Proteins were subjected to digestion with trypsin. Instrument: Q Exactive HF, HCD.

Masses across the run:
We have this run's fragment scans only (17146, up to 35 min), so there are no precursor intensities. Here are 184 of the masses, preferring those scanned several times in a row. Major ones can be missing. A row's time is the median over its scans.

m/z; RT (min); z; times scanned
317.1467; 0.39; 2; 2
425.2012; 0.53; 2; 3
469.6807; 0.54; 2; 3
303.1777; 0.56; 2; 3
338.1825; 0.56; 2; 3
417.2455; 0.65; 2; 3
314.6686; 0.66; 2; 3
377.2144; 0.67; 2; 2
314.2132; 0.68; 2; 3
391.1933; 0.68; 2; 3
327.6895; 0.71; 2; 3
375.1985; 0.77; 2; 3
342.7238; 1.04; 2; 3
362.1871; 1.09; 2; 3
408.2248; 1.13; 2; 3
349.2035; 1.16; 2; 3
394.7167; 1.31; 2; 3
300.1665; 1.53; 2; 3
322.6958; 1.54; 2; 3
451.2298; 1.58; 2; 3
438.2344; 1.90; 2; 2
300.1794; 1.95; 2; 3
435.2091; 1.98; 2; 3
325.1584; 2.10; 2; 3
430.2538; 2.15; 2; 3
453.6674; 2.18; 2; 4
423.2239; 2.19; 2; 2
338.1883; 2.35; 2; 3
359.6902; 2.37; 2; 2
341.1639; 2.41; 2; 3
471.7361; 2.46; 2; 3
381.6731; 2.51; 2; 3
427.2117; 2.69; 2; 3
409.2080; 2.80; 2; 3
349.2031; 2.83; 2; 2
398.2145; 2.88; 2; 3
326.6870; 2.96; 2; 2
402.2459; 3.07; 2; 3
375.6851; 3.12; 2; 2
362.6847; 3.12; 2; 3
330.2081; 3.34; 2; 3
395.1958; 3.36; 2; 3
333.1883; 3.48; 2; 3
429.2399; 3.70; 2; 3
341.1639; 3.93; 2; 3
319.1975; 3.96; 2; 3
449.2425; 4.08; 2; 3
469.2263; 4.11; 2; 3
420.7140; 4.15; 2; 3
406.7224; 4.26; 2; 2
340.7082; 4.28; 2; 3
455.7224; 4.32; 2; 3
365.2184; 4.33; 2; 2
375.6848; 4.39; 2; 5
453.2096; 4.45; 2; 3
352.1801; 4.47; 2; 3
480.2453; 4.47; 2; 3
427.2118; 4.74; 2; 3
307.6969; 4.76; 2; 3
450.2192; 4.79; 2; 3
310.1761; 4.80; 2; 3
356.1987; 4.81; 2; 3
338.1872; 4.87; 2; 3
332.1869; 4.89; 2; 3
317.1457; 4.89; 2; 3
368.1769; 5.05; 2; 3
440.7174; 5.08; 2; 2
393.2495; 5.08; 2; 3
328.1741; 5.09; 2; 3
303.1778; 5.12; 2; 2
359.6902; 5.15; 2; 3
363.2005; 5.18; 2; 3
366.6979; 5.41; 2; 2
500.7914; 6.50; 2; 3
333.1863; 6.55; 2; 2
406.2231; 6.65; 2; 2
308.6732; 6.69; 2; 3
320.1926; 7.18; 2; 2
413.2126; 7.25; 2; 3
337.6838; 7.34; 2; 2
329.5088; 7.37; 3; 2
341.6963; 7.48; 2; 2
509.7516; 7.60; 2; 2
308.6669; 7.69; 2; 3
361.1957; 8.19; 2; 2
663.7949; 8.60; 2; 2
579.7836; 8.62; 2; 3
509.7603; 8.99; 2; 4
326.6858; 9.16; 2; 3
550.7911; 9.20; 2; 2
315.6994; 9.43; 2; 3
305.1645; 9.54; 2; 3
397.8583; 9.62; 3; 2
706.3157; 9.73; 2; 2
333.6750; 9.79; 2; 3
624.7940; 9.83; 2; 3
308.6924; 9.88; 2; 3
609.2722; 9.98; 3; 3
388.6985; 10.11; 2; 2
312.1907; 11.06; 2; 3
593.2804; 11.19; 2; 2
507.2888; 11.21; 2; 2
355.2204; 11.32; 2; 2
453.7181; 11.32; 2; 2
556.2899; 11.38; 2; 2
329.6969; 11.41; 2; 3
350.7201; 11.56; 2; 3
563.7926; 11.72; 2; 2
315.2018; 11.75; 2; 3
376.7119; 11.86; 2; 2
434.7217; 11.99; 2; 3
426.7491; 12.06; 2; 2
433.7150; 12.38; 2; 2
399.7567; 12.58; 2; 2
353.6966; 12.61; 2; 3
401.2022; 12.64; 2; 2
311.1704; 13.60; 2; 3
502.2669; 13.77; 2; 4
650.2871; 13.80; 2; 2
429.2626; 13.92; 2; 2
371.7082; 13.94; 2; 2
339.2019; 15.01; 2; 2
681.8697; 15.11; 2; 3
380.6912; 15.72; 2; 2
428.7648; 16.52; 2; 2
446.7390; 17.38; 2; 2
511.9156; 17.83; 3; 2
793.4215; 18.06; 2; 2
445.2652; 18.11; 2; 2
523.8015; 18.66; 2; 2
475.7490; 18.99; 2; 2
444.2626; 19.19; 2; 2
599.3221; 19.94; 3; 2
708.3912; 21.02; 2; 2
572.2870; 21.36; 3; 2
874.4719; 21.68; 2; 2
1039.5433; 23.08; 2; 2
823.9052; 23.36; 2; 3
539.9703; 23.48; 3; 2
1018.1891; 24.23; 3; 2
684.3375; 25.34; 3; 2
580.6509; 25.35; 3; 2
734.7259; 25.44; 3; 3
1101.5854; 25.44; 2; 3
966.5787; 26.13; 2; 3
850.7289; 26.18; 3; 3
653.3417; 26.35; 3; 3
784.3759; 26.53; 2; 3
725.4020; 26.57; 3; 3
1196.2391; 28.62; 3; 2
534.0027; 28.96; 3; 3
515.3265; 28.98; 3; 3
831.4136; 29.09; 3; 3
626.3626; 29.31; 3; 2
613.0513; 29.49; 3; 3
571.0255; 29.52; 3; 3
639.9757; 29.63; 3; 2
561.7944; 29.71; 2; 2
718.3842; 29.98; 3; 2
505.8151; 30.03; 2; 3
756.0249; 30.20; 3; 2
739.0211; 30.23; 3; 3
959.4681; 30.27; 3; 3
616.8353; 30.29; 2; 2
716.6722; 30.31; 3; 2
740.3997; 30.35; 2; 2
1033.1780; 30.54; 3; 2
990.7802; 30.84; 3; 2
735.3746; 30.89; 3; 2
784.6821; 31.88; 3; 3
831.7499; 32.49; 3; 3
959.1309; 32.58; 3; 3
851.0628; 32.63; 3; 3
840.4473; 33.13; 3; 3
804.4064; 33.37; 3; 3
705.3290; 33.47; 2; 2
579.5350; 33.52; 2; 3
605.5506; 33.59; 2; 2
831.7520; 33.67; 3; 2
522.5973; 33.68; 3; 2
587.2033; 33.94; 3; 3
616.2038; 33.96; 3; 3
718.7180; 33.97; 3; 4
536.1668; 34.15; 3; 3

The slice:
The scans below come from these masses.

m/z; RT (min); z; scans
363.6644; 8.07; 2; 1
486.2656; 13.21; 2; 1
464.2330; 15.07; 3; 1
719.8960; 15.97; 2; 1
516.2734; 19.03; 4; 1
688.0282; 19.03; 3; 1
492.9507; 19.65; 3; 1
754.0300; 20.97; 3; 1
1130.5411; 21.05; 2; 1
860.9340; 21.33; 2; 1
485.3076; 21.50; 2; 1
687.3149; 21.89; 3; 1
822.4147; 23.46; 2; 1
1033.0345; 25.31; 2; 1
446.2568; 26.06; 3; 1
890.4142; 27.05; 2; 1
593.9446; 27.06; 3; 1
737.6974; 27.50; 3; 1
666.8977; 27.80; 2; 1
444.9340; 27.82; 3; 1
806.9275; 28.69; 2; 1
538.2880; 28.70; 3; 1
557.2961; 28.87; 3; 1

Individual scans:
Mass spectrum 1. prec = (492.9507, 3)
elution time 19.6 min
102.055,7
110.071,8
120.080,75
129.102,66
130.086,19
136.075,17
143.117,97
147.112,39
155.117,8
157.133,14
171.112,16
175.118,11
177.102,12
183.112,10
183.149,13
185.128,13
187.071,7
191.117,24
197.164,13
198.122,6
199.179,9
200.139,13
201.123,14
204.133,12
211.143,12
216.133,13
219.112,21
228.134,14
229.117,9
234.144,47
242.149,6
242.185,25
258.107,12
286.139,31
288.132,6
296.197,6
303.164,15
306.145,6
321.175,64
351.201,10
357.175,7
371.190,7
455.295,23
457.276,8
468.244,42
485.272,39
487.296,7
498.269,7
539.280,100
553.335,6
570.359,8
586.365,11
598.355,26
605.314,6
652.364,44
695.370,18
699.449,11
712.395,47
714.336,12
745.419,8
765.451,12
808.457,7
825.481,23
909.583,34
Rank 1: KVGEALNLLAFSSK
How sure: very strong, 99%
Fragment annotation: 539.280 (y5); 120.080 (F immonium); 129.102 (y1-H2O); 321.175 (y3); 234.144 (y2); 712.395 (b7); 652.364 (y6); 468.244 (y4); 485.272 (b5); 147.112 (y1); 286.139 (int(VGE)); 598.355 (b6); 191.117 (int(AF-CO)); 825.481 (b8); 219.112 (int(AF)); 130.086 (y1-NH3); 695.370 (b7-NH3); 303.164 (y3-H2O); 228.134 (int(LN)); 157.133 (int(AL-CO)); 185.128 (int(AL)); 200.139 (int(LN-CO)); 216.133 (y2-H2O); 258.107 (int(GEA)); 211.143 (b2-NH3); 765.451 (y7); 457.276 (a5); 570.359 (a6); 187.071 (int(GE)); 808.457 (b8-NH3); 357.175 (int(VGEA)); 102.055 (E immonium); 371.190 (int(GEAL)); 288.132 (int(AFS-H2O)); 306.145 (int(AFS))

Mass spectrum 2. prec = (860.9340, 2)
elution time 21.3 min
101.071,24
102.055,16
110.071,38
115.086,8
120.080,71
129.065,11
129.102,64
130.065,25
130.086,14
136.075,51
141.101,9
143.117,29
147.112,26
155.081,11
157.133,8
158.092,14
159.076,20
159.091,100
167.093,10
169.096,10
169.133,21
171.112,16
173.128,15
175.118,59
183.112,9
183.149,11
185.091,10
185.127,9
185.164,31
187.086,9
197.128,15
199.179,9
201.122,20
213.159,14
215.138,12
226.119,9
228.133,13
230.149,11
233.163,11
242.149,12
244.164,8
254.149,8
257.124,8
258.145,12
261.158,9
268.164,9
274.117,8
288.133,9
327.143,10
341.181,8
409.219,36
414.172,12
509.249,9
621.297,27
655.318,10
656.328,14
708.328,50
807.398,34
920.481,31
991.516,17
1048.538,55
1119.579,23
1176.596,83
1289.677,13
Rank 1: GTWSLGAGALVSPDAYR
How sure: very strong, 99%
Fragment annotation: 159.091 (W immonium); 1176.596 (y12); 175.118 (y1); 1048.538 (y10); 136.075 (Y immonium); 708.328 (y6); 409.219 (y3); 807.398 (y7); 920.481 (y8); 185.164 (int(LV-CO)); 143.117 (int(LG-CO)); 621.297 (y5); 101.071 (int(GA-CO)); 1119.579 (y11); 159.076 (b2); 201.122 (int(SL)); 991.516 (y9); 171.112 (int(LG)); 173.128 (int(SL-CO)); 158.092 (y1-NH3); 213.159 (int(LV)); 1289.677 (y13); 414.172 (b4-H2O); 242.149 (int(LGA)); 258.145 (int(SLG)); 129.065 (int(GA)); 327.143 (b3-H2O); 185.091 (int(SP)); 655.318 (b7-H2O); 185.127 (int(AL)); 183.112 (int(SL-H2O)); 288.133 (int(TW)); 257.124 (int(GAGA)); 157.133 (int(AL-CO)); 274.117 (int(WS))

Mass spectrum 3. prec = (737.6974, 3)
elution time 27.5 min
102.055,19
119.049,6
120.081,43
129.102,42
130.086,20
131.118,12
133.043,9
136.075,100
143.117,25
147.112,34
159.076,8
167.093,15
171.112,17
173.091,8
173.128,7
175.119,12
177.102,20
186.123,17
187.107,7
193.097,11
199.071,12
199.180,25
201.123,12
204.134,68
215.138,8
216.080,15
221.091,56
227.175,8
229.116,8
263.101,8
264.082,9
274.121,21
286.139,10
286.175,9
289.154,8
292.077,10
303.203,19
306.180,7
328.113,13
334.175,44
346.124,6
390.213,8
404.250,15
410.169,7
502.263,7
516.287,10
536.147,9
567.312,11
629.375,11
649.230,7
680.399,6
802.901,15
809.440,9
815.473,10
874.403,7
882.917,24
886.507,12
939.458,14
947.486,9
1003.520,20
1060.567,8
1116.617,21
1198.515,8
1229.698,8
Rank 1: YGIIC(cam)MEDLIH(cam)EIYTVGK
How sure: strong, 90%
Fragment annotation: 136.075 (Y immonium); 204.134 (y2); 221.091 (b2); 334.175 (b3); 129.102 (y1-H2O); 147.112 (y1); 143.117 (int(GI-CO)); 199.180 (int(II-CO)); 882.917 (y14²⁺); 274.121 (int(IC(cam))); 1003.520 (y8); 130.086 (y1-NH3); 102.055 (E immonium); 303.203 (y3); 171.112 (int(GI)); 186.123 (y2-H2O); 404.250 (y4); 802.901 (y13²⁺); 939.458 (y15²⁺); 201.123 (int(TV)); 567.312 (y5); 193.097 (a2); 292.077 (int(C(cam)M)); 264.082 (int(C(cam)M-CO)); 286.175 (y3-NH3); 809.440 (y7); 536.147 (int(C(cam)MED)); 133.043 (C(cam) immonium); 227.175 (int(II)); 229.116 (int(DL)); 306.180 (a3); 173.128 (int(TV-CO)); 502.263 (y8²⁺); 874.403 (y14-NH3²⁺); 187.107 (y2-NH3); 680.399 (y6)

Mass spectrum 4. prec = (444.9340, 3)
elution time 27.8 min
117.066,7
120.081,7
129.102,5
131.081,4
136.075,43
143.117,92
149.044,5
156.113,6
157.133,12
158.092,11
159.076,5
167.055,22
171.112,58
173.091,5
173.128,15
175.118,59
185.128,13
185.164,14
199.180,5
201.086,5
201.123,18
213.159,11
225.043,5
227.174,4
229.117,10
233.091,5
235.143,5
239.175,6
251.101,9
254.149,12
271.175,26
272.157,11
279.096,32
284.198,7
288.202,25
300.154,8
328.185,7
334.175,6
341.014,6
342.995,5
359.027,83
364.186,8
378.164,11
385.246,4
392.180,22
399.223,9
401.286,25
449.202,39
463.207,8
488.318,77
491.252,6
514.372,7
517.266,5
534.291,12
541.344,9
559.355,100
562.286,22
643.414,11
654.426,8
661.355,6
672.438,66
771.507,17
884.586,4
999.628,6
Rank 1: AVYDIVLASLLR
How sure: very strong, 99%
Fragment annotation: 559.355 (y5); 143.117 (a2); 488.318 (y4); 672.438 (y6); 175.118 (y1); 171.112 (b2); 136.075 (Y immonium); 449.202 (b4); 279.096 (int(YD)); 271.175 (y2-NH3); 288.202 (y2); 401.286 (y3); 562.286 (b5); 392.180 (int(YDI)); 201.123 (int(SL)); 771.507 (y7); 173.128 (int(SL-CO)); 185.164 (int(IV-CO)); 185.128 (int(LA)); 157.133 (int(LA-CO)); 254.149 (int(LAS-H2O)); 534.291 (a5); 378.164 (int(VYD)); 213.159 (int(IV)); 158.092 (y1-NH3); 272.157 (int(LAS)); 229.117 (int(DI)); 541.344 (y5-H2O); 251.101 (int(YD-CO)); 654.426 (y6-H2O); 328.185 (int(DIV)); 284.198 (int(VLA)); 334.175 (b3); 661.355 (b6); 491.252 (int(VYDI)); 159.076 (int(AS)); 199.180 (int(LL-CO)); 385.246 (int(LASL)); 884.586 (y8); 227.174 (int(LL)); 131.081 (int(AS-CO))

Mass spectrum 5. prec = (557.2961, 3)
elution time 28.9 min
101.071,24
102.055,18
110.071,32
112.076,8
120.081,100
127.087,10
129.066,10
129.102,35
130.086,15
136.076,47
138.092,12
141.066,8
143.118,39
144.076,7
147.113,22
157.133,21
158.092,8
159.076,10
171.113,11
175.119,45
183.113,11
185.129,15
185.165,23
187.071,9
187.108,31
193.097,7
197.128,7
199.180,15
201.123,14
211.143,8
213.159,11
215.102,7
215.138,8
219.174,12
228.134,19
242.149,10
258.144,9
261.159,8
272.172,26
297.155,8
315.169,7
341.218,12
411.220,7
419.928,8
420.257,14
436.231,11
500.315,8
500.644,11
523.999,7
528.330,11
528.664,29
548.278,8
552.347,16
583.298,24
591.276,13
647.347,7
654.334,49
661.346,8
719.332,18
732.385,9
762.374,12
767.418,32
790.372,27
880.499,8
Rank 1: (cam)-IGSFEQALIAFFNR
How sure: strong, 90%
Fragment annotation: 120.081 (F immonium); 654.334 (y5); 175.119 (y1); 143.118 (a1); 767.418 (y6); 790.372 (b7); 101.071 (Q immonium); 583.298 (y4); 228.134 (b2); 102.055 (E immonium); 719.332 (b6); 591.276 (b5); 762.374 (a7); 171.113 (b1); 436.231 (y3); 880.499 (y7); 297.155 (b3-H2O); 158.092 (y1-NH3); 315.169 (b3)

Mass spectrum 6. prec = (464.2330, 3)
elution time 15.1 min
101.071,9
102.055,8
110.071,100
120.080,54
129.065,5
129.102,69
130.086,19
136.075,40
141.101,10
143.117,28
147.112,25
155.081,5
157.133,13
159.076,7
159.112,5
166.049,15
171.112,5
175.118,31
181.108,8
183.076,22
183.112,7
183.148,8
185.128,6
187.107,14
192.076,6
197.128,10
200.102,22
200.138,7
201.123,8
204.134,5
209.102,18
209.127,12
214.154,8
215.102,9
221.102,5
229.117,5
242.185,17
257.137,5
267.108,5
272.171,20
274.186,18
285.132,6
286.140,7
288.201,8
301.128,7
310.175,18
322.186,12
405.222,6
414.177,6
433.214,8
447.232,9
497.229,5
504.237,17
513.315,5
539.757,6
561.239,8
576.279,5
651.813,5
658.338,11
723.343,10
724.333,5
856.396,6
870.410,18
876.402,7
Rank 1: AQIAHFFEHYK
How sure: very strong, 99%
Fragment annotation: 110.071 (H immonium); 129.102 (y1-H2O); 120.080 (F immonium); 136.075 (Y immonium); 147.112 (y1); 183.076 (b2-NH3); 200.102 (b2); 130.086 (y1-NH3); 209.102 (int(AH)); 870.410 (y6); 310.175 (y2); 504.237 (y7²⁺); 157.133 (int(IA-CO)); 322.186 (int(IAH)); 723.343 (y5); 447.232 (y3); 101.071 (Q immonium); 181.108 (int(AH-CO)); 561.239 (int(HFFE)); 102.055 (E immonium); 301.128 (int(HY)); 539.757 (y8²⁺); 414.177 (int(FEH)); 185.128 (int(IA)); 285.132 (int(HF)); 257.137 (int(HF-CO)); 576.279 (y4); 651.813 (y10-NH3²⁺); 267.108 (int(EH))

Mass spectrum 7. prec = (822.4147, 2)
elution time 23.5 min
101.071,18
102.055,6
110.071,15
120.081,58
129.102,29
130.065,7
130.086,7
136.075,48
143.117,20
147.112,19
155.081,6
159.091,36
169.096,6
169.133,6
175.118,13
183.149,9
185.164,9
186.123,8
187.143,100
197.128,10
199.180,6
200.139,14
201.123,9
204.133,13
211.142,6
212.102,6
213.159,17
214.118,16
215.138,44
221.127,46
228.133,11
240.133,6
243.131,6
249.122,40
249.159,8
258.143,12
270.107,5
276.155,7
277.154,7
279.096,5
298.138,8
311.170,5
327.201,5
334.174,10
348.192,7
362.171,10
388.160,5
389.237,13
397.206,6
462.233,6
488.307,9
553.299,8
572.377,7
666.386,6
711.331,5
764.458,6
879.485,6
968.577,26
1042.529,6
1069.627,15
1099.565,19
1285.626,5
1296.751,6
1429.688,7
Rank 1: TLSGWGYDYLVLEK
How sure: very strong, 99%
Fragment annotation: 187.143 (a2); 136.075 (Y immonium); 215.138 (b2); 159.091 (W immonium); 129.102 (y1-H2O); 147.112 (y1); 1099.565 (y9); 389.237 (y3); 258.143 (y2-H2O); 197.128 (b2-H2O); 488.307 (y4); 130.086 (y1-NH3); 1429.688 (y12); 276.155 (y2); 764.458 (y6); 879.485 (y7); 1042.529 (y8); 102.055 (E immonium); 388.160 (int(SGWG)); 1285.626 (y10)

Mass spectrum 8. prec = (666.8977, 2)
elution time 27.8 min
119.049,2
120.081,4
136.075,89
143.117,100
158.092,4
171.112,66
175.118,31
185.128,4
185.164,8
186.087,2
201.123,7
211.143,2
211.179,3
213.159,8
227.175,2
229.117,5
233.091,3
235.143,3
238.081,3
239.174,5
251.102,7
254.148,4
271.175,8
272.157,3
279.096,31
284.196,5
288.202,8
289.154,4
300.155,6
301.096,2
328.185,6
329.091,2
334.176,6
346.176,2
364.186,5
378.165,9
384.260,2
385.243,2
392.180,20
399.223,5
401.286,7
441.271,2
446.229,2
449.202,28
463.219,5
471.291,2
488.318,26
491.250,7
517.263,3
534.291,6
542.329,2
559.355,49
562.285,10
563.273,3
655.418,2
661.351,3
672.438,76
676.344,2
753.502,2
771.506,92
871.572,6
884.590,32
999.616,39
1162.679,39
The same neutral mass as scan 4, in a different charge state and at about the same time. The peaks in common include that scan's y1, y2, y3, y4, y5, y6, y7 and y8.
Rank 1: AVYDIVLASLLR
How sure: very strong, 99%
Fragment annotation: 143.117 (a2); 771.506 (y7); 136.075 (Y immonium); 672.438 (y6); 171.112 (b2); 559.355 (y5); 1162.679 (y10); 999.616 (y9); 884.590 (y8); 279.096 (int(YD)); 175.118 (y1); 449.202 (b4); 488.318 (y4); 392.180 (int(YDI)); 562.285 (b5); 378.165 (int(VYD)); 213.159 (int(IV)); 288.202 (y2); 185.164 (int(IV-CO)); 271.175 (y2-NH3); 251.102 (int(YD-CO)); 201.123 (int(SL)); 491.250 (int(VYDI)); 401.286 (y3); 534.291 (a5); 328.185 (int(DIV)); 334.176 (b3); 284.196 (int(VLA)); 229.117 (int(DI)); 185.128 (int(LA)); 254.148 (int(LAS-H2O)); 158.092 (y1-NH3); 272.157 (int(LAS)); 661.351 (b6); 384.260 (y3-NH3); 471.291 (y4-NH3); 542.329 (y5-NH3); 441.271 (int(DIVL)); 655.418 (y6-NH3); 227.175 (int(LL)); 385.243 (int(LASL)); 753.502 (y7-H2O)

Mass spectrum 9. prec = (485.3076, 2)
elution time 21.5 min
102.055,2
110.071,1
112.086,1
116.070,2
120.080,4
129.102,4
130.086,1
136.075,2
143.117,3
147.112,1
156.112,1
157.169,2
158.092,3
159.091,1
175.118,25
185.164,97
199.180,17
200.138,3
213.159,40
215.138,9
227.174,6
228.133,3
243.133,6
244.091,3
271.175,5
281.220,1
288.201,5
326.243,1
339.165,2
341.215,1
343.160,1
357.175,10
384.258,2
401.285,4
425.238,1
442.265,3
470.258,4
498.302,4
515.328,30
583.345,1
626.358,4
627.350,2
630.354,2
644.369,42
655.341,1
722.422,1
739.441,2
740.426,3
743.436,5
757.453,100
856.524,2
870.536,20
Rank 1: VLLENLLR
How sure: very strong, 99%
Fragment annotation: 757.453 (y6); 185.164 (a2); 644.369 (y5); 213.159 (b2); 515.328 (y4); 175.118 (y1); 870.536 (y7); 199.180 (int(LL-CO)); 357.175 (int(LEN)); 215.138 (int(LE-CO)); 243.133 (int(LE)); 227.174 (int(LL)); 288.201 (y2); 271.175 (y2-NH3); 626.358 (y5-H2O); 401.285 (y3); 498.302 (y4-NH3); 470.258 (int(LLEN)); 200.138 (int(NL-CO)); 244.091 (int(EN)); 228.133 (int(NL)); 158.092 (y1-NH3); 740.426 (y6-NH3); 339.165 (int(LEN-H2O)); 384.258 (y3-NH3); 102.055 (E immonium); 739.441 (y6-H2O); 341.215 (int(NLL)); 112.086 (R-NH3 immonium); 326.243 (b3)

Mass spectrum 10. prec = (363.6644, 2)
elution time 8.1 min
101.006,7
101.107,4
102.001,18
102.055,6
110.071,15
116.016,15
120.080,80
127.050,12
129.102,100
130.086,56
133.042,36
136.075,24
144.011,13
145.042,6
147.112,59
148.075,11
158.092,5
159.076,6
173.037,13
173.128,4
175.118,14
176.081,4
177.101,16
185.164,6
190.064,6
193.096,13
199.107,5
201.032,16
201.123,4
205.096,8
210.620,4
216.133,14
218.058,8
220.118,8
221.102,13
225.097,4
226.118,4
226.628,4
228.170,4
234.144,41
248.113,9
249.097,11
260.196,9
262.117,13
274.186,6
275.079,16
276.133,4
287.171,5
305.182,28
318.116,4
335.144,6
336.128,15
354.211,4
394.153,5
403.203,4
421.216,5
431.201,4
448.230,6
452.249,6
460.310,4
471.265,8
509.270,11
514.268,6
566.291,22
Rank 1: C(cam)GGFASK
How sure: very strong, 99%
Fragment annotation: 129.102 (y1-H2O); 120.080 (F immonium); 147.112 (y1); 130.086 (y1-NH3); 234.144 (y2); 133.042 (a1); 305.182 (y3); 566.291 (y6); 275.079 (b3); 177.101 (int(GF-CO)); 216.133 (y2-H2O); 262.117 (int(GGF)); 509.270 (y5); 218.058 (b2); 205.096 (int(GF)); 452.249 (y4); 190.064 (a2); 159.076 (int(AS)); 287.171 (y3-H2O); 276.133 (int(GFA)); 226.628 (y4²⁺); 101.107 (K immonium)

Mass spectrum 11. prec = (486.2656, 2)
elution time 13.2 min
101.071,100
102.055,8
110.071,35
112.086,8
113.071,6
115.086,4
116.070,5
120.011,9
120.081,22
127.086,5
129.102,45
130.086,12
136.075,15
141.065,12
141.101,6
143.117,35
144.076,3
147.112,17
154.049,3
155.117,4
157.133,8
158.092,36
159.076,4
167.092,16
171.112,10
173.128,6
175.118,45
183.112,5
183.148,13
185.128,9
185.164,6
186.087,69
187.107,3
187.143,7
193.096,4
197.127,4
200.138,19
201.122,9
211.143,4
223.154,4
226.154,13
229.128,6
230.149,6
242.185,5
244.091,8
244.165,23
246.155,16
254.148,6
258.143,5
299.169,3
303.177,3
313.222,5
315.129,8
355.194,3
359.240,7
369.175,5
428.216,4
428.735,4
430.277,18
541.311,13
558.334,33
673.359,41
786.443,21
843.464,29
Rank 1: (cam)-AGLDQAIAR
How sure: strong, 85%
Fragment annotation: 101.071 (a1); 186.087 (b2); 175.118 (y1); 673.359 (y6); 158.092 (a2); 143.117 (int(GL-CO)); 558.334 (y5); 843.464 (y8); 786.443 (y7); 430.277 (y4); 246.155 (y2); 541.311 (y5-NH3); 171.112 (int(GL)); 185.128 (int(AI)); 157.133 (int(AI-CO)); 315.129 (int(DQA)); 244.091 (int(DQ)); 112.086 (R-NH3 immonium); 359.240 (y3); 229.128 (y2-NH3); 428.216 (int(LDQA)); 299.169 (b3)

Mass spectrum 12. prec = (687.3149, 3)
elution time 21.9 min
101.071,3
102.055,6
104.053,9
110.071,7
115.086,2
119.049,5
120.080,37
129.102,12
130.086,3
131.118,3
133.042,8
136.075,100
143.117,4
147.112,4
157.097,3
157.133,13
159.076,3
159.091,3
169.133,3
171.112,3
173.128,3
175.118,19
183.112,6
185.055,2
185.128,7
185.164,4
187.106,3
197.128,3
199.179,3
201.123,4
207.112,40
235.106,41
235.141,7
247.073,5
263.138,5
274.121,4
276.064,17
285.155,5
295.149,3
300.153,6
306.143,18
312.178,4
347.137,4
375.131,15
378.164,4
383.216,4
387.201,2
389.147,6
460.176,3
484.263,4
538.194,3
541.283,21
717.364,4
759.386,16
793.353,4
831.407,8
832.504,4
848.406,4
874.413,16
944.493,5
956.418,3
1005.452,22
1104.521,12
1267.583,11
Rank 1: YAALC(cam)DVYVMDAFGTAHR
How sure: very strong, 99%
Fragment annotation: 136.075 (Y immonium); 235.106 (b2); 207.112 (a2); 120.080 (F immonium); 1005.452 (y9); 541.283 (y5); 175.118 (y1); 306.143 (b3); 276.064 (int(C(cam)D)); 759.386 (y7); 874.413 (y8); 375.131 (int(C(cam)DV)); 157.133 (int(AL-CO)); 1104.521 (y10); 1267.583 (y11); 104.053 (M immonium); 133.042 (C(cam) immonium); 185.128 (int(AL)); 110.071 (H immonium); 235.141 (int(VY-CO)); 389.147 (int(LC(cam)D)); 263.138 (int(VY)); 247.073 (int(MD)); 793.353 (b7); 383.216 (y3); 484.263 (y4); 274.121 (int(LC(cam))); 312.178 (y2); 378.164 (int(DVY)); 538.194 (int(C(cam)DVY)); 159.076 (int(GT)); 956.418 (b8); 295.149 (y2-NH3)

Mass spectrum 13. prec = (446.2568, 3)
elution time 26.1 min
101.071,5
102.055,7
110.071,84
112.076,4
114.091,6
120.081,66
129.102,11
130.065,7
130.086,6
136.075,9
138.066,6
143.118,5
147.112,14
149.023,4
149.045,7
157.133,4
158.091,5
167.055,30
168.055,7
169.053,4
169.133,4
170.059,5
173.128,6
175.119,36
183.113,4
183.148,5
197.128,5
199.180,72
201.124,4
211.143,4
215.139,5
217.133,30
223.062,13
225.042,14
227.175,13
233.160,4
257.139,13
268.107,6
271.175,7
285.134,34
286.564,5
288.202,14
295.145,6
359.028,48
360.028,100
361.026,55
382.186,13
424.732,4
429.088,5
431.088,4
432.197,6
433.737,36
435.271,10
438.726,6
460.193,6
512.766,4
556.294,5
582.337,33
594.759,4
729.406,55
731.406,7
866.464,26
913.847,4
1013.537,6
Rank 1: LLPFHFFFIR
How sure: very strong, 99%
Fragment annotation: 110.071 (H immonium); 199.180 (a2); 120.081 (F immonium); 729.406 (y5); 433.737 (y6²⁺); 175.119 (y1); 285.134 (int(FH)); 582.337 (y4); 866.464 (y6); 288.202 (y2); 257.139 (int(FH-CO)); 382.186 (int(PFH)); 227.175 (b2); 435.271 (y3); 271.175 (y2-NH3); 1013.537 (y7); 295.145 (int(FF)); 158.091 (y1-NH3); 183.148 (int(LP-CO)); 211.143 (int(LP))

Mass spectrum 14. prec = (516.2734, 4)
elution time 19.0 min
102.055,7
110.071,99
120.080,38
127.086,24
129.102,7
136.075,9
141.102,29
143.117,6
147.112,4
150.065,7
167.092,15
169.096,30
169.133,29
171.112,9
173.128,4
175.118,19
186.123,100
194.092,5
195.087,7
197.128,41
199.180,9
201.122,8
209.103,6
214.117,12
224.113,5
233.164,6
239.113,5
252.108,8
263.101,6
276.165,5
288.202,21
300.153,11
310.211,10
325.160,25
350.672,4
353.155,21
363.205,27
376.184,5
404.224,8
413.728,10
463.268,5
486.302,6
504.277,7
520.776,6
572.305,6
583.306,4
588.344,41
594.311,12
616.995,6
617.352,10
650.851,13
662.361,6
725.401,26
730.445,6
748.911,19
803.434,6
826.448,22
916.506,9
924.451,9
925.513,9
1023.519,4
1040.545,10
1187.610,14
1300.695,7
Rank 1: NVTGGHPVIFDVTHALQTR
How sure: very strong, 99%
Fragment annotation: 186.123 (a2); 110.071 (H immonium); 197.128 (int(PV)); 588.344 (y5); 120.080 (F immonium); 169.133 (int(PV-CO)); 363.205 (y6²⁺); 725.401 (y6); 826.448 (y7); 353.155 (int(TGGH)); 748.911 (y13²⁺); 175.118 (y1); 167.092 (int(GH-CO)); 1187.610 (y10); 650.851 (y11²⁺); 594.311 (y10²⁺); 214.117 (b2); 310.211 (int(PVI)); 413.728 (y7²⁺); 1040.545 (y9); 925.513 (y8); 252.108 (int(GGH)); 404.224 (y3); 201.122 (int(VT)); 195.087 (int(GH)); 1300.695 (y11); 520.776 (y9²⁺); 572.305 (int(PVIFD)); 616.995 (y17³⁺); 209.103 (int(HA)); 263.101 (int(FD)); 239.113 (int(TH)); 376.184 (int(IFD)); 276.165 (y2); 583.306 (y16³⁺); 173.128 (int(VT-CO)); 1023.519 (y9-NH3)

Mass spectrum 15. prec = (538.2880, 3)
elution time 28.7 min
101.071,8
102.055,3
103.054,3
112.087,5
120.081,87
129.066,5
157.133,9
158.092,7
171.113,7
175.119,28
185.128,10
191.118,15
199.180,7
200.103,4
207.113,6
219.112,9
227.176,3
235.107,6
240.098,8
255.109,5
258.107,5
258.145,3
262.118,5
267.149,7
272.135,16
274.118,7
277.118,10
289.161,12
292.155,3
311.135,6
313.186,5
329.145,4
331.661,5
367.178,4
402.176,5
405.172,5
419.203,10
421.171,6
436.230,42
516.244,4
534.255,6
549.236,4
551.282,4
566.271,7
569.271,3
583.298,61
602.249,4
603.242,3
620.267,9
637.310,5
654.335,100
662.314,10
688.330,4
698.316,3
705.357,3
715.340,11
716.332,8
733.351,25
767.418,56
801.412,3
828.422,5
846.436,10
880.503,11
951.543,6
Relative to scan 5, this peptide measures about 57.02 Da lighter. Recurring here: scan 5's y1, y3, y4, y5, y6 and y7. Moved by the same mass: scan 5's b2 to 171.113, b3 to 258.145, b5 to 534.255, b6 to 662.314, b7 to 733.351.
Rank 1: IGSFEQALIAFFNR
How sure: very strong, 99%
Fragment annotation: 654.335 (y5); 120.081 (F immonium); 583.298 (y4); 767.418 (y6); 436.230 (y3); 175.119 (y1); 733.351 (b7); 272.135 (y2-NH3); 191.118 (int(AF-CO)); 289.161 (y2); 715.340 (b7-H2O); 880.503 (y7); 277.118 (int(FE)); 419.203 (y3-NH3); 662.314 (b6); 846.436 (b8); 185.128 (int(AL)); 157.133 (int(AL-CO)); 219.112 (int(AF)); 101.071 (Q immonium); 240.098 (int(EQ-H2O)); 171.113 (b2); 199.180 (int(LI-CO)); 158.092 (y1-NH3); 566.271 (y4-NH3); 421.171 (int(GSFE)); 534.255 (b5); 951.543 (y8); 311.135 (int(EQA-H2O)); 235.107 (int(SF)); 207.113 (int(SF-CO)); 828.422 (b8-H2O); 258.107 (int(EQ)); 262.118 (int(FN)); 637.310 (y5-NH3); 112.087 (R-NH3 immonium); 313.186 (int(QAL)); 200.103 (int(QA)); 329.145 (int(EQA)); 516.244 (b5-H2O); 102.055 (E immonium); 705.357 (a7); 292.155 (y4²⁺); 227.176 (int(LI)); 258.145 (b3)

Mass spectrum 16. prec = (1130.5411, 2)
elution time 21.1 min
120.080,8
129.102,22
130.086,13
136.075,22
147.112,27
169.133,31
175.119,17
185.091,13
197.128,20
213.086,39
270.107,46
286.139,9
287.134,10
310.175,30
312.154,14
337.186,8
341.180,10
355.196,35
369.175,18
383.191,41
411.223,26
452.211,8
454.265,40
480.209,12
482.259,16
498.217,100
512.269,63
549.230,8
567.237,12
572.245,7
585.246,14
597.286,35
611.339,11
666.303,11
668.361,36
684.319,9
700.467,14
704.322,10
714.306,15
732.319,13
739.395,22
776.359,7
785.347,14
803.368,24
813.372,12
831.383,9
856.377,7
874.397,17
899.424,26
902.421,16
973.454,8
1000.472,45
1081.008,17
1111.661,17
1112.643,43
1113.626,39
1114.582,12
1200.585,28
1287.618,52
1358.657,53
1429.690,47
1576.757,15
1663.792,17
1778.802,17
Rank 1: VPDGLDSFAASSITC(cam)AGVTTYK
How sure: very strong, 99%
Fragment annotation: 498.217 (int(PDGLD)); 512.269 (y4); 1358.657 (y13); 1287.618 (y12); 1429.690 (y14); 270.107 (int(PDG)); 1000.472 (y9); 383.191 (int(PDGL)); 454.265 (a5); 213.086 (int(PD)); 668.361 (y6); 597.286 (b6); 169.133 (a2); 310.175 (y2); 1200.585 (y11); 147.112 (y1); 411.223 (y3); 899.424 (y8); 129.102 (y1-H2O); 136.075 (Y immonium); 739.395 (y7); 197.128 (b2); 369.175 (b4); 1663.792 (y16); 1081.008 (y21²⁺); 902.421 (b9); 482.259 (b5); 1576.757 (y15); 312.154 (b3); 585.246 (int(PDGLDS)); 130.086 (y1-NH3); 185.091 (int(PD-CO)); 813.372 (b8-H2O); 611.339 (y5); 666.303 (b7-H2O); 341.180 (a4); 684.319 (b7); 286.139 (int(DGL)); 831.383 (b8); 120.080 (F immonium); 973.454 (b10)

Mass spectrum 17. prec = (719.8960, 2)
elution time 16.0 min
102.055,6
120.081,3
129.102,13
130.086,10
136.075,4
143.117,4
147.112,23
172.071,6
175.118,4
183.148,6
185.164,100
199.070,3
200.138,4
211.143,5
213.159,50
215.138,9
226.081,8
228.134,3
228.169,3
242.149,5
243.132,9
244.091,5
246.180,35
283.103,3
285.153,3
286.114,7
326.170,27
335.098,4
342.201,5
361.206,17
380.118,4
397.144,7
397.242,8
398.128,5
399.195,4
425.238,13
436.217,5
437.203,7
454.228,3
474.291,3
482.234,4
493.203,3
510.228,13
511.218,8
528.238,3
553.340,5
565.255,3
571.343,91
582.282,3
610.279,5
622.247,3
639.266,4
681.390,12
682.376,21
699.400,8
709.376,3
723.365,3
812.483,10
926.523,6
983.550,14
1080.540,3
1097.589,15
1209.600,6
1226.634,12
Rank 1: VLENGNIQPLDVK
How sure: very strong, 99%
Fragment annotation: 185.164 (a2); 571.343 (y5); 213.159 (b2); 246.180 (y2); 326.170 (int(PLD)); 147.112 (y1); 682.376 (y6-NH3); 361.206 (y3); 1097.589 (y10); 983.550 (y9); 425.238 (int(PLDV)); 129.102 (y1-H2O); 1226.634 (y11); 681.390 (y6-H2O); 812.483 (y7); 130.086 (y1-NH3); 243.132 (int(LE)); 215.138 (int(LE-CO)); 699.400 (y6); 226.081 (int(EN-H2O)); 286.114 (int(NGN)); 172.071 (int(NG)); 183.148 (int(PL-CO)); 102.055 (E immonium); 1209.600 (y11-NH3); 926.523 (y8); 244.091 (int(EN)); 242.149 (int(IQ)); 342.201 (b3); 610.279 (b6-NH3); 211.143 (int(PL)); 399.195 (int(NGNI)); 200.138 (int(NI-CO)); 285.153 (int(GNI)); 474.291 (y4); 723.365 (b7-NH3); 228.134 (int(NI)); 228.169 (y2-H2O); 454.228 (int(QPLD))

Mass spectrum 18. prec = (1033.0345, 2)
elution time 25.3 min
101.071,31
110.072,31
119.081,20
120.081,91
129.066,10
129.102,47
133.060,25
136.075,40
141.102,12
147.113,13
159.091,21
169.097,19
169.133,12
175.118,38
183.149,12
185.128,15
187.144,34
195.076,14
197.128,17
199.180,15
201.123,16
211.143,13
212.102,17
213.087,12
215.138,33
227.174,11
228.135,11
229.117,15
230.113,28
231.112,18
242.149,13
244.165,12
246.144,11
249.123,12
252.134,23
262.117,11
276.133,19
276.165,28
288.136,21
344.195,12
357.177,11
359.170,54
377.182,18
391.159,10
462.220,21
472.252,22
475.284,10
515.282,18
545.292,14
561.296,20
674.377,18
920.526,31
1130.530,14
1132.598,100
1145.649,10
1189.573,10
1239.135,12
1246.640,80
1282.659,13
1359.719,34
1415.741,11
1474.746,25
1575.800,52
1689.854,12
Rank 1: AGFTITDINPDFVIVGETR
How sure: very strong, 99%
Fragment annotation: 1132.598 (y10); 120.081 (F immonium); 1246.640 (y11); 359.170 (b4-H2O); 1575.800 (y14); 175.118 (y1); 187.144 (int(TI-CO)); 1359.719 (y12); 215.138 (int(TI)); 920.526 (y8); 101.071 (a2); 276.165 (y2); 1474.746 (y13); 472.252 (b5-H2O); 561.296 (y5); 276.133 (b3); 231.112 (int(FT-H2O)); 674.377 (y6); 377.182 (b4); 197.128 (int(TI-H2O)); 212.102 (int(NP)); 201.123 (int(DI-CO)); 229.117 (int(DI)); 213.087 (int(PD)); 249.123 (int(FT)); 228.135 (int(IN)); 129.066 (b2)

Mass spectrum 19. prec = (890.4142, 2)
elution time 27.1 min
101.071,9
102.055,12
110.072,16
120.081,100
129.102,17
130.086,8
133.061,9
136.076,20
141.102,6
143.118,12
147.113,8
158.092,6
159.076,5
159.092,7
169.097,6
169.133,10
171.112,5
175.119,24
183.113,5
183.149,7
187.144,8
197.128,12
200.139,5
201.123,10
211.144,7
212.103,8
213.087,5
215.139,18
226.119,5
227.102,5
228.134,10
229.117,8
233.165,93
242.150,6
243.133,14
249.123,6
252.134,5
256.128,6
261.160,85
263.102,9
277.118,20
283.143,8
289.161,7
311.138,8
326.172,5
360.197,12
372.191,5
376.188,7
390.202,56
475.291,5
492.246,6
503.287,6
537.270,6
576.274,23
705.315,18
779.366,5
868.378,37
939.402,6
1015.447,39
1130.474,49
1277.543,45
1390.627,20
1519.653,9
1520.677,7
Rank 1: LFELFDFYESEANR
How sure: very strong, 99%
Fragment annotation: 120.081 (F immonium); 233.165 (a2); 261.160 (b2); 390.202 (b3); 1130.474 (y9); 1277.543 (y10); 1015.447 (y8); 868.378 (y7); 175.119 (y1); 576.274 (y5); 277.118 (int(FE)); 136.076 (Y immonium); 1390.627 (y11); 215.139 (int(EL-CO)); 705.315 (y6); 243.133 (int(EL)); 360.197 (y3); 102.055 (E immonium); 263.102 (int(FD)); 283.143 (int(FY-CO)); 311.138 (int(FY)); 376.188 (int(LFD)); 289.161 (y2); 503.287 (b4); 249.123 (int(FE-CO)); 158.092 (y1-NH3); 537.270 (int(FELF)); 475.291 (a4); 372.191 (b3-H2O)

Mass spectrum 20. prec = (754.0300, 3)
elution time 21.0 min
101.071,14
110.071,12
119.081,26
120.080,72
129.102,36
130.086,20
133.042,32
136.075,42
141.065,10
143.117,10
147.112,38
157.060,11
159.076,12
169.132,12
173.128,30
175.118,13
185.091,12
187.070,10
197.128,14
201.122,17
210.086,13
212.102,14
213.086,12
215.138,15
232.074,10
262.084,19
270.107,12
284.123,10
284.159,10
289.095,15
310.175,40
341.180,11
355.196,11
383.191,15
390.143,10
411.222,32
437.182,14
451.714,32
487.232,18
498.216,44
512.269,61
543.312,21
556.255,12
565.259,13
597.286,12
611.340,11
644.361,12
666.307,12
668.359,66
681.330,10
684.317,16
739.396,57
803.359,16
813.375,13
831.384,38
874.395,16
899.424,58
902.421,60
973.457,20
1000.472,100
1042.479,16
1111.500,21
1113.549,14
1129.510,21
The same neutral mass as scan 16, in a different charge state and at about the same time. The peaks in common include that scan's y2, y3, y4, y5, y6, y7, y8 and y9.
Rank 1: VPDGLDSFAASSITC(cam)AGVTTYK
How sure: strong, 90%
Close rivals: PVDGLDSFAASSITC(cam)AGVTTYK (very weak, 10%)
The order of two neighbouring residues is in doubt.
Fragment annotation, assuming the first: 1000.472 (y9); 120.080 (F immonium); 668.359 (y6); 512.269 (y4); 902.421 (b9); 899.424 (y8); 739.396 (y7); 498.216 (int(PDGLD)); 136.075 (Y immonium); 310.175 (y2); 831.384 (b8); 147.112 (y1); 129.102 (y1-H2O); 411.222 (y3); 133.042 (C(cam) immonium); 173.128 (int(SI-CO)); 1129.510 (b12-H2O); 130.086 (y1-NH3); 973.457 (b10); 262.084 (int(TC(cam))); 201.122 (int(SI)); 1042.479 (b11-H2O); 684.317 (b7); 215.138 (int(IT)); 383.191 (int(PDGL)); 289.095 (int(C(cam)AG)); 1113.549 (y10); 197.128 (b2); 813.375 (b8-H2O); 597.286 (b6); 666.307 (b7-H2O); 270.107 (int(PDG)); 185.091 (int(PD-CO)); 169.132 (a2); 159.076 (int(AS)); 213.086 (int(PD)); 611.340 (y5); 284.159 (a3); 141.065 (int(AS-H2O)); 232.074 (int(C(cam)A)); 390.143 (int(TC(cam)AG))

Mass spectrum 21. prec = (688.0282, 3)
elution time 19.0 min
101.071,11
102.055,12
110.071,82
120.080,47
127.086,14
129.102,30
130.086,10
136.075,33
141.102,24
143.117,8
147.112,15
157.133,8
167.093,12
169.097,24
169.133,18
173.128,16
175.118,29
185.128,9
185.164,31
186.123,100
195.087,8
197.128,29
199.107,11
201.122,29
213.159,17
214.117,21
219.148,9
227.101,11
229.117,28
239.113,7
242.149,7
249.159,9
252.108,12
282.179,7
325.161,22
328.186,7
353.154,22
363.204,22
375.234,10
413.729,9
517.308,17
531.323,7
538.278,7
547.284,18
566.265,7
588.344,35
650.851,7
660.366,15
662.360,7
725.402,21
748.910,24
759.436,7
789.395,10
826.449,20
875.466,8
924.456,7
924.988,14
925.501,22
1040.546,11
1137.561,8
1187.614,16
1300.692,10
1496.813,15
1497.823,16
Same neutral mass as scan 14, at another charge and at about the same time. The peaks in common include that scan's y6²⁺, y7, y7²⁺, y9, y10, y11, y11²⁺ and y13²⁺.
Rank 1: NVTGGHPVIFDVTHALQTR
How sure: very strong, 99%
Fragment annotation: 186.123 (a2); 110.071 (H immonium); 120.080 (F immonium); 588.344 (y5); 185.164 (int(VI-CO)); 197.128 (int(PV)); 175.118 (y1); 201.122 (int(VT)); 748.910 (y13²⁺); 353.154 (int(TGGH)); 363.204 (y6²⁺); 214.117 (b2); 725.402 (y6); 826.449 (y7); 169.133 (int(PV-CO)); 517.308 (y4); 213.159 (int(VI)); 173.128 (int(VT-CO)); 1187.614 (y10); 1497.823 (y13 iso1); 1496.813 (y13); 924.988 (y17²⁺); 252.108 (int(GGH)); 167.093 (int(GH-CO)); 101.071 (Q immonium); 1040.546 (y9); 1300.692 (y11); 413.729 (y7²⁺); 185.128 (int(AL)); 195.087 (int(GH)); 1137.561 (b11); 875.466 (b9); 157.133 (int(AL-CO)); 566.265 (b6); 650.851 (y11²⁺); 242.149 (int(LQ)); 239.113 (int(TH))

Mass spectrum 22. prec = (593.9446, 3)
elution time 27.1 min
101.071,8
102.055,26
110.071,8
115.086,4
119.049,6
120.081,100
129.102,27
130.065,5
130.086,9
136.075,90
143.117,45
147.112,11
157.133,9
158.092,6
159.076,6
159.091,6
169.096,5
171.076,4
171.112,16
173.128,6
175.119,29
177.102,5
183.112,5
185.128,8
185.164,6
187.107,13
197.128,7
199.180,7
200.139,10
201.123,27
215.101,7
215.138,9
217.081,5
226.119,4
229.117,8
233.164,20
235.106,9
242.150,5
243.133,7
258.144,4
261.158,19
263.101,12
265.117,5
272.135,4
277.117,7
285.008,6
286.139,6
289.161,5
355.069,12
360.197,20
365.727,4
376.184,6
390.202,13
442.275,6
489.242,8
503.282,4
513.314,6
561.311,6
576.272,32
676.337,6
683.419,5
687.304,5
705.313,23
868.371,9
Same neutral mass as scan 19, at another charge and at about the same time. Shared peaks include scan 19's b3, b4, y1, y2, y3, y5, y6 and y7.
Rank 1: LFELFDFYESEANR
How sure: very strong, 99%
Fragment annotation: 120.081 (F immonium); 136.075 (Y immonium); 576.272 (y5); 175.119 (y1); 102.055 (E immonium); 705.313 (y6); 233.164 (a2); 360.197 (y3); 261.158 (b2); 390.202 (b3); 263.101 (int(FD)); 215.138 (int(EL-CO)); 868.371 (y7); 235.106 (int(FD-CO)); 489.242 (y4); 277.117 (int(FE)); 243.133 (int(EL)); 158.092 (y1-NH3); 376.184 (int(LFD)); 217.081 (int(ES)); 289.161 (y2); 687.304 (y6-H2O); 503.282 (b4); 272.135 (y2-NH3)

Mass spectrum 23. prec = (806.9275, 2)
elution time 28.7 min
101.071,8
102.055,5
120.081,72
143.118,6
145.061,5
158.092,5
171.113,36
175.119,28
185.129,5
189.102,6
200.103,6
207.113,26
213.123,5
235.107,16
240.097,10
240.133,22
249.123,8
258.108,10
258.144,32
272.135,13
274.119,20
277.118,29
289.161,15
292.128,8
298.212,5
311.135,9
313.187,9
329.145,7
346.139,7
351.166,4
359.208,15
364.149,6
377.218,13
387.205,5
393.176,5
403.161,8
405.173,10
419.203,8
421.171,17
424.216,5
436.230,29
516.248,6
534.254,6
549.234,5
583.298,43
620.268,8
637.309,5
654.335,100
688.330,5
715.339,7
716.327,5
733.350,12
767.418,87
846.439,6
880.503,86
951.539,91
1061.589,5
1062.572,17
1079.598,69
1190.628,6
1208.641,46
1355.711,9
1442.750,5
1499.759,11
The same neutral mass as scan 15, at another charge and at about the same time. Recurring here: scan 15's y1, y2, y3, y4, y5, y6, y7 and y8.
Rank 1: IGSFEQALIAFFNR
How sure: very strong, 99%
Fragment annotation: 654.335 (y5); 951.539 (y8); 767.418 (y6); 880.503 (y7); 120.081 (F immonium); 1079.598 (y9); 1208.641 (y10); 583.298 (y4); 171.113 (b2); 258.144 (b3); 277.118 (int(FE)); 436.230 (y3); 175.119 (y1); 207.113 (int(SF-CO)); 240.133 (b3-H2O); 274.119 (int(GSF-H2O)); 421.171 (int(GSFE)); 1062.572 (y9-NH3); 235.107 (int(SF)); 289.161 (y2); 272.135 (y2-NH3); 733.350 (b7); 1499.759 (y13); 258.108 (int(EQ)); 240.097 (int(EQ-H2O)); 405.173 (int(FEQ)); 311.135 (int(EQA-H2O)); 313.187 (int(QAL)); 1355.711 (y11); 292.128 (int(GSF)); 101.071 (Q immonium); 249.123 (int(FE-CO)); 419.203 (y3-NH3); 715.339 (b7-H2O); 346.139 (int(SFE-H2O)); 329.145 (int(EQA)); 200.103 (int(QA)); 1190.628 (y10-H2O); 364.149 (int(SFE)); 516.248 (b5-H2O); 534.254 (b5); 143.118 (a2); 846.439 (b8); 387.205 (b4-H2O); 145.061 (int(GS)); 298.212 (int(ALI)); 158.092 (y1-NH3); 716.327 (b7-NH3); 185.129 (int(AL)); 102.055 (E immonium); 637.309 (y5-NH3); 1442.750 (y12)

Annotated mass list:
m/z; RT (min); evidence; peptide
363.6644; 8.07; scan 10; C(cam)GGFASK
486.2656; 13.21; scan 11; (cam)-AGLDQAIAR
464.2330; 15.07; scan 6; AQIAHFFEHYK
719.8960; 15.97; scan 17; VLENGNIQPLDVK
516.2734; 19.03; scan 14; NVTGGHPVIFDVTHALQTR
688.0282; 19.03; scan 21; NVTGGHPVIFDVTHALQTR
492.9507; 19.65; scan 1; KVGEALNLLAFSSK
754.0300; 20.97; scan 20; VPDGLDSFAASSITC(cam)AGVTTYK
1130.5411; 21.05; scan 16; VPDGLDSFAASSITC(cam)AGVTTYK
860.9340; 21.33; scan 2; GTWSLGAGALVSPDAYR
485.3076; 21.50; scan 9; VLLENLLR
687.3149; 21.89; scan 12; YAALC(cam)DVYVMDAFGTAHR
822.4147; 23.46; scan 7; TLSGWGYDYLVLEK
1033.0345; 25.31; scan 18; AGFTITDINPDFVIVGETR
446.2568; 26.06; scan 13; LLPFHFFFIR
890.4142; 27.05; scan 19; LFELFDFYESEANR
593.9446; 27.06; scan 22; LFELFDFYESEANR
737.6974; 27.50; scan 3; YGIIC(cam)MEDLIH(cam)EIYTVGK
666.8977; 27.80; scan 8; AVYDIVLASLLR
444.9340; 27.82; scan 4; AVYDIVLASLLR
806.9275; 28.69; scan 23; IGSFEQALIAFFNR
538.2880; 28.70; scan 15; IGSFEQALIAFFNR
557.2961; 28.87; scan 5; (cam)-IGSFEQALIAFFNR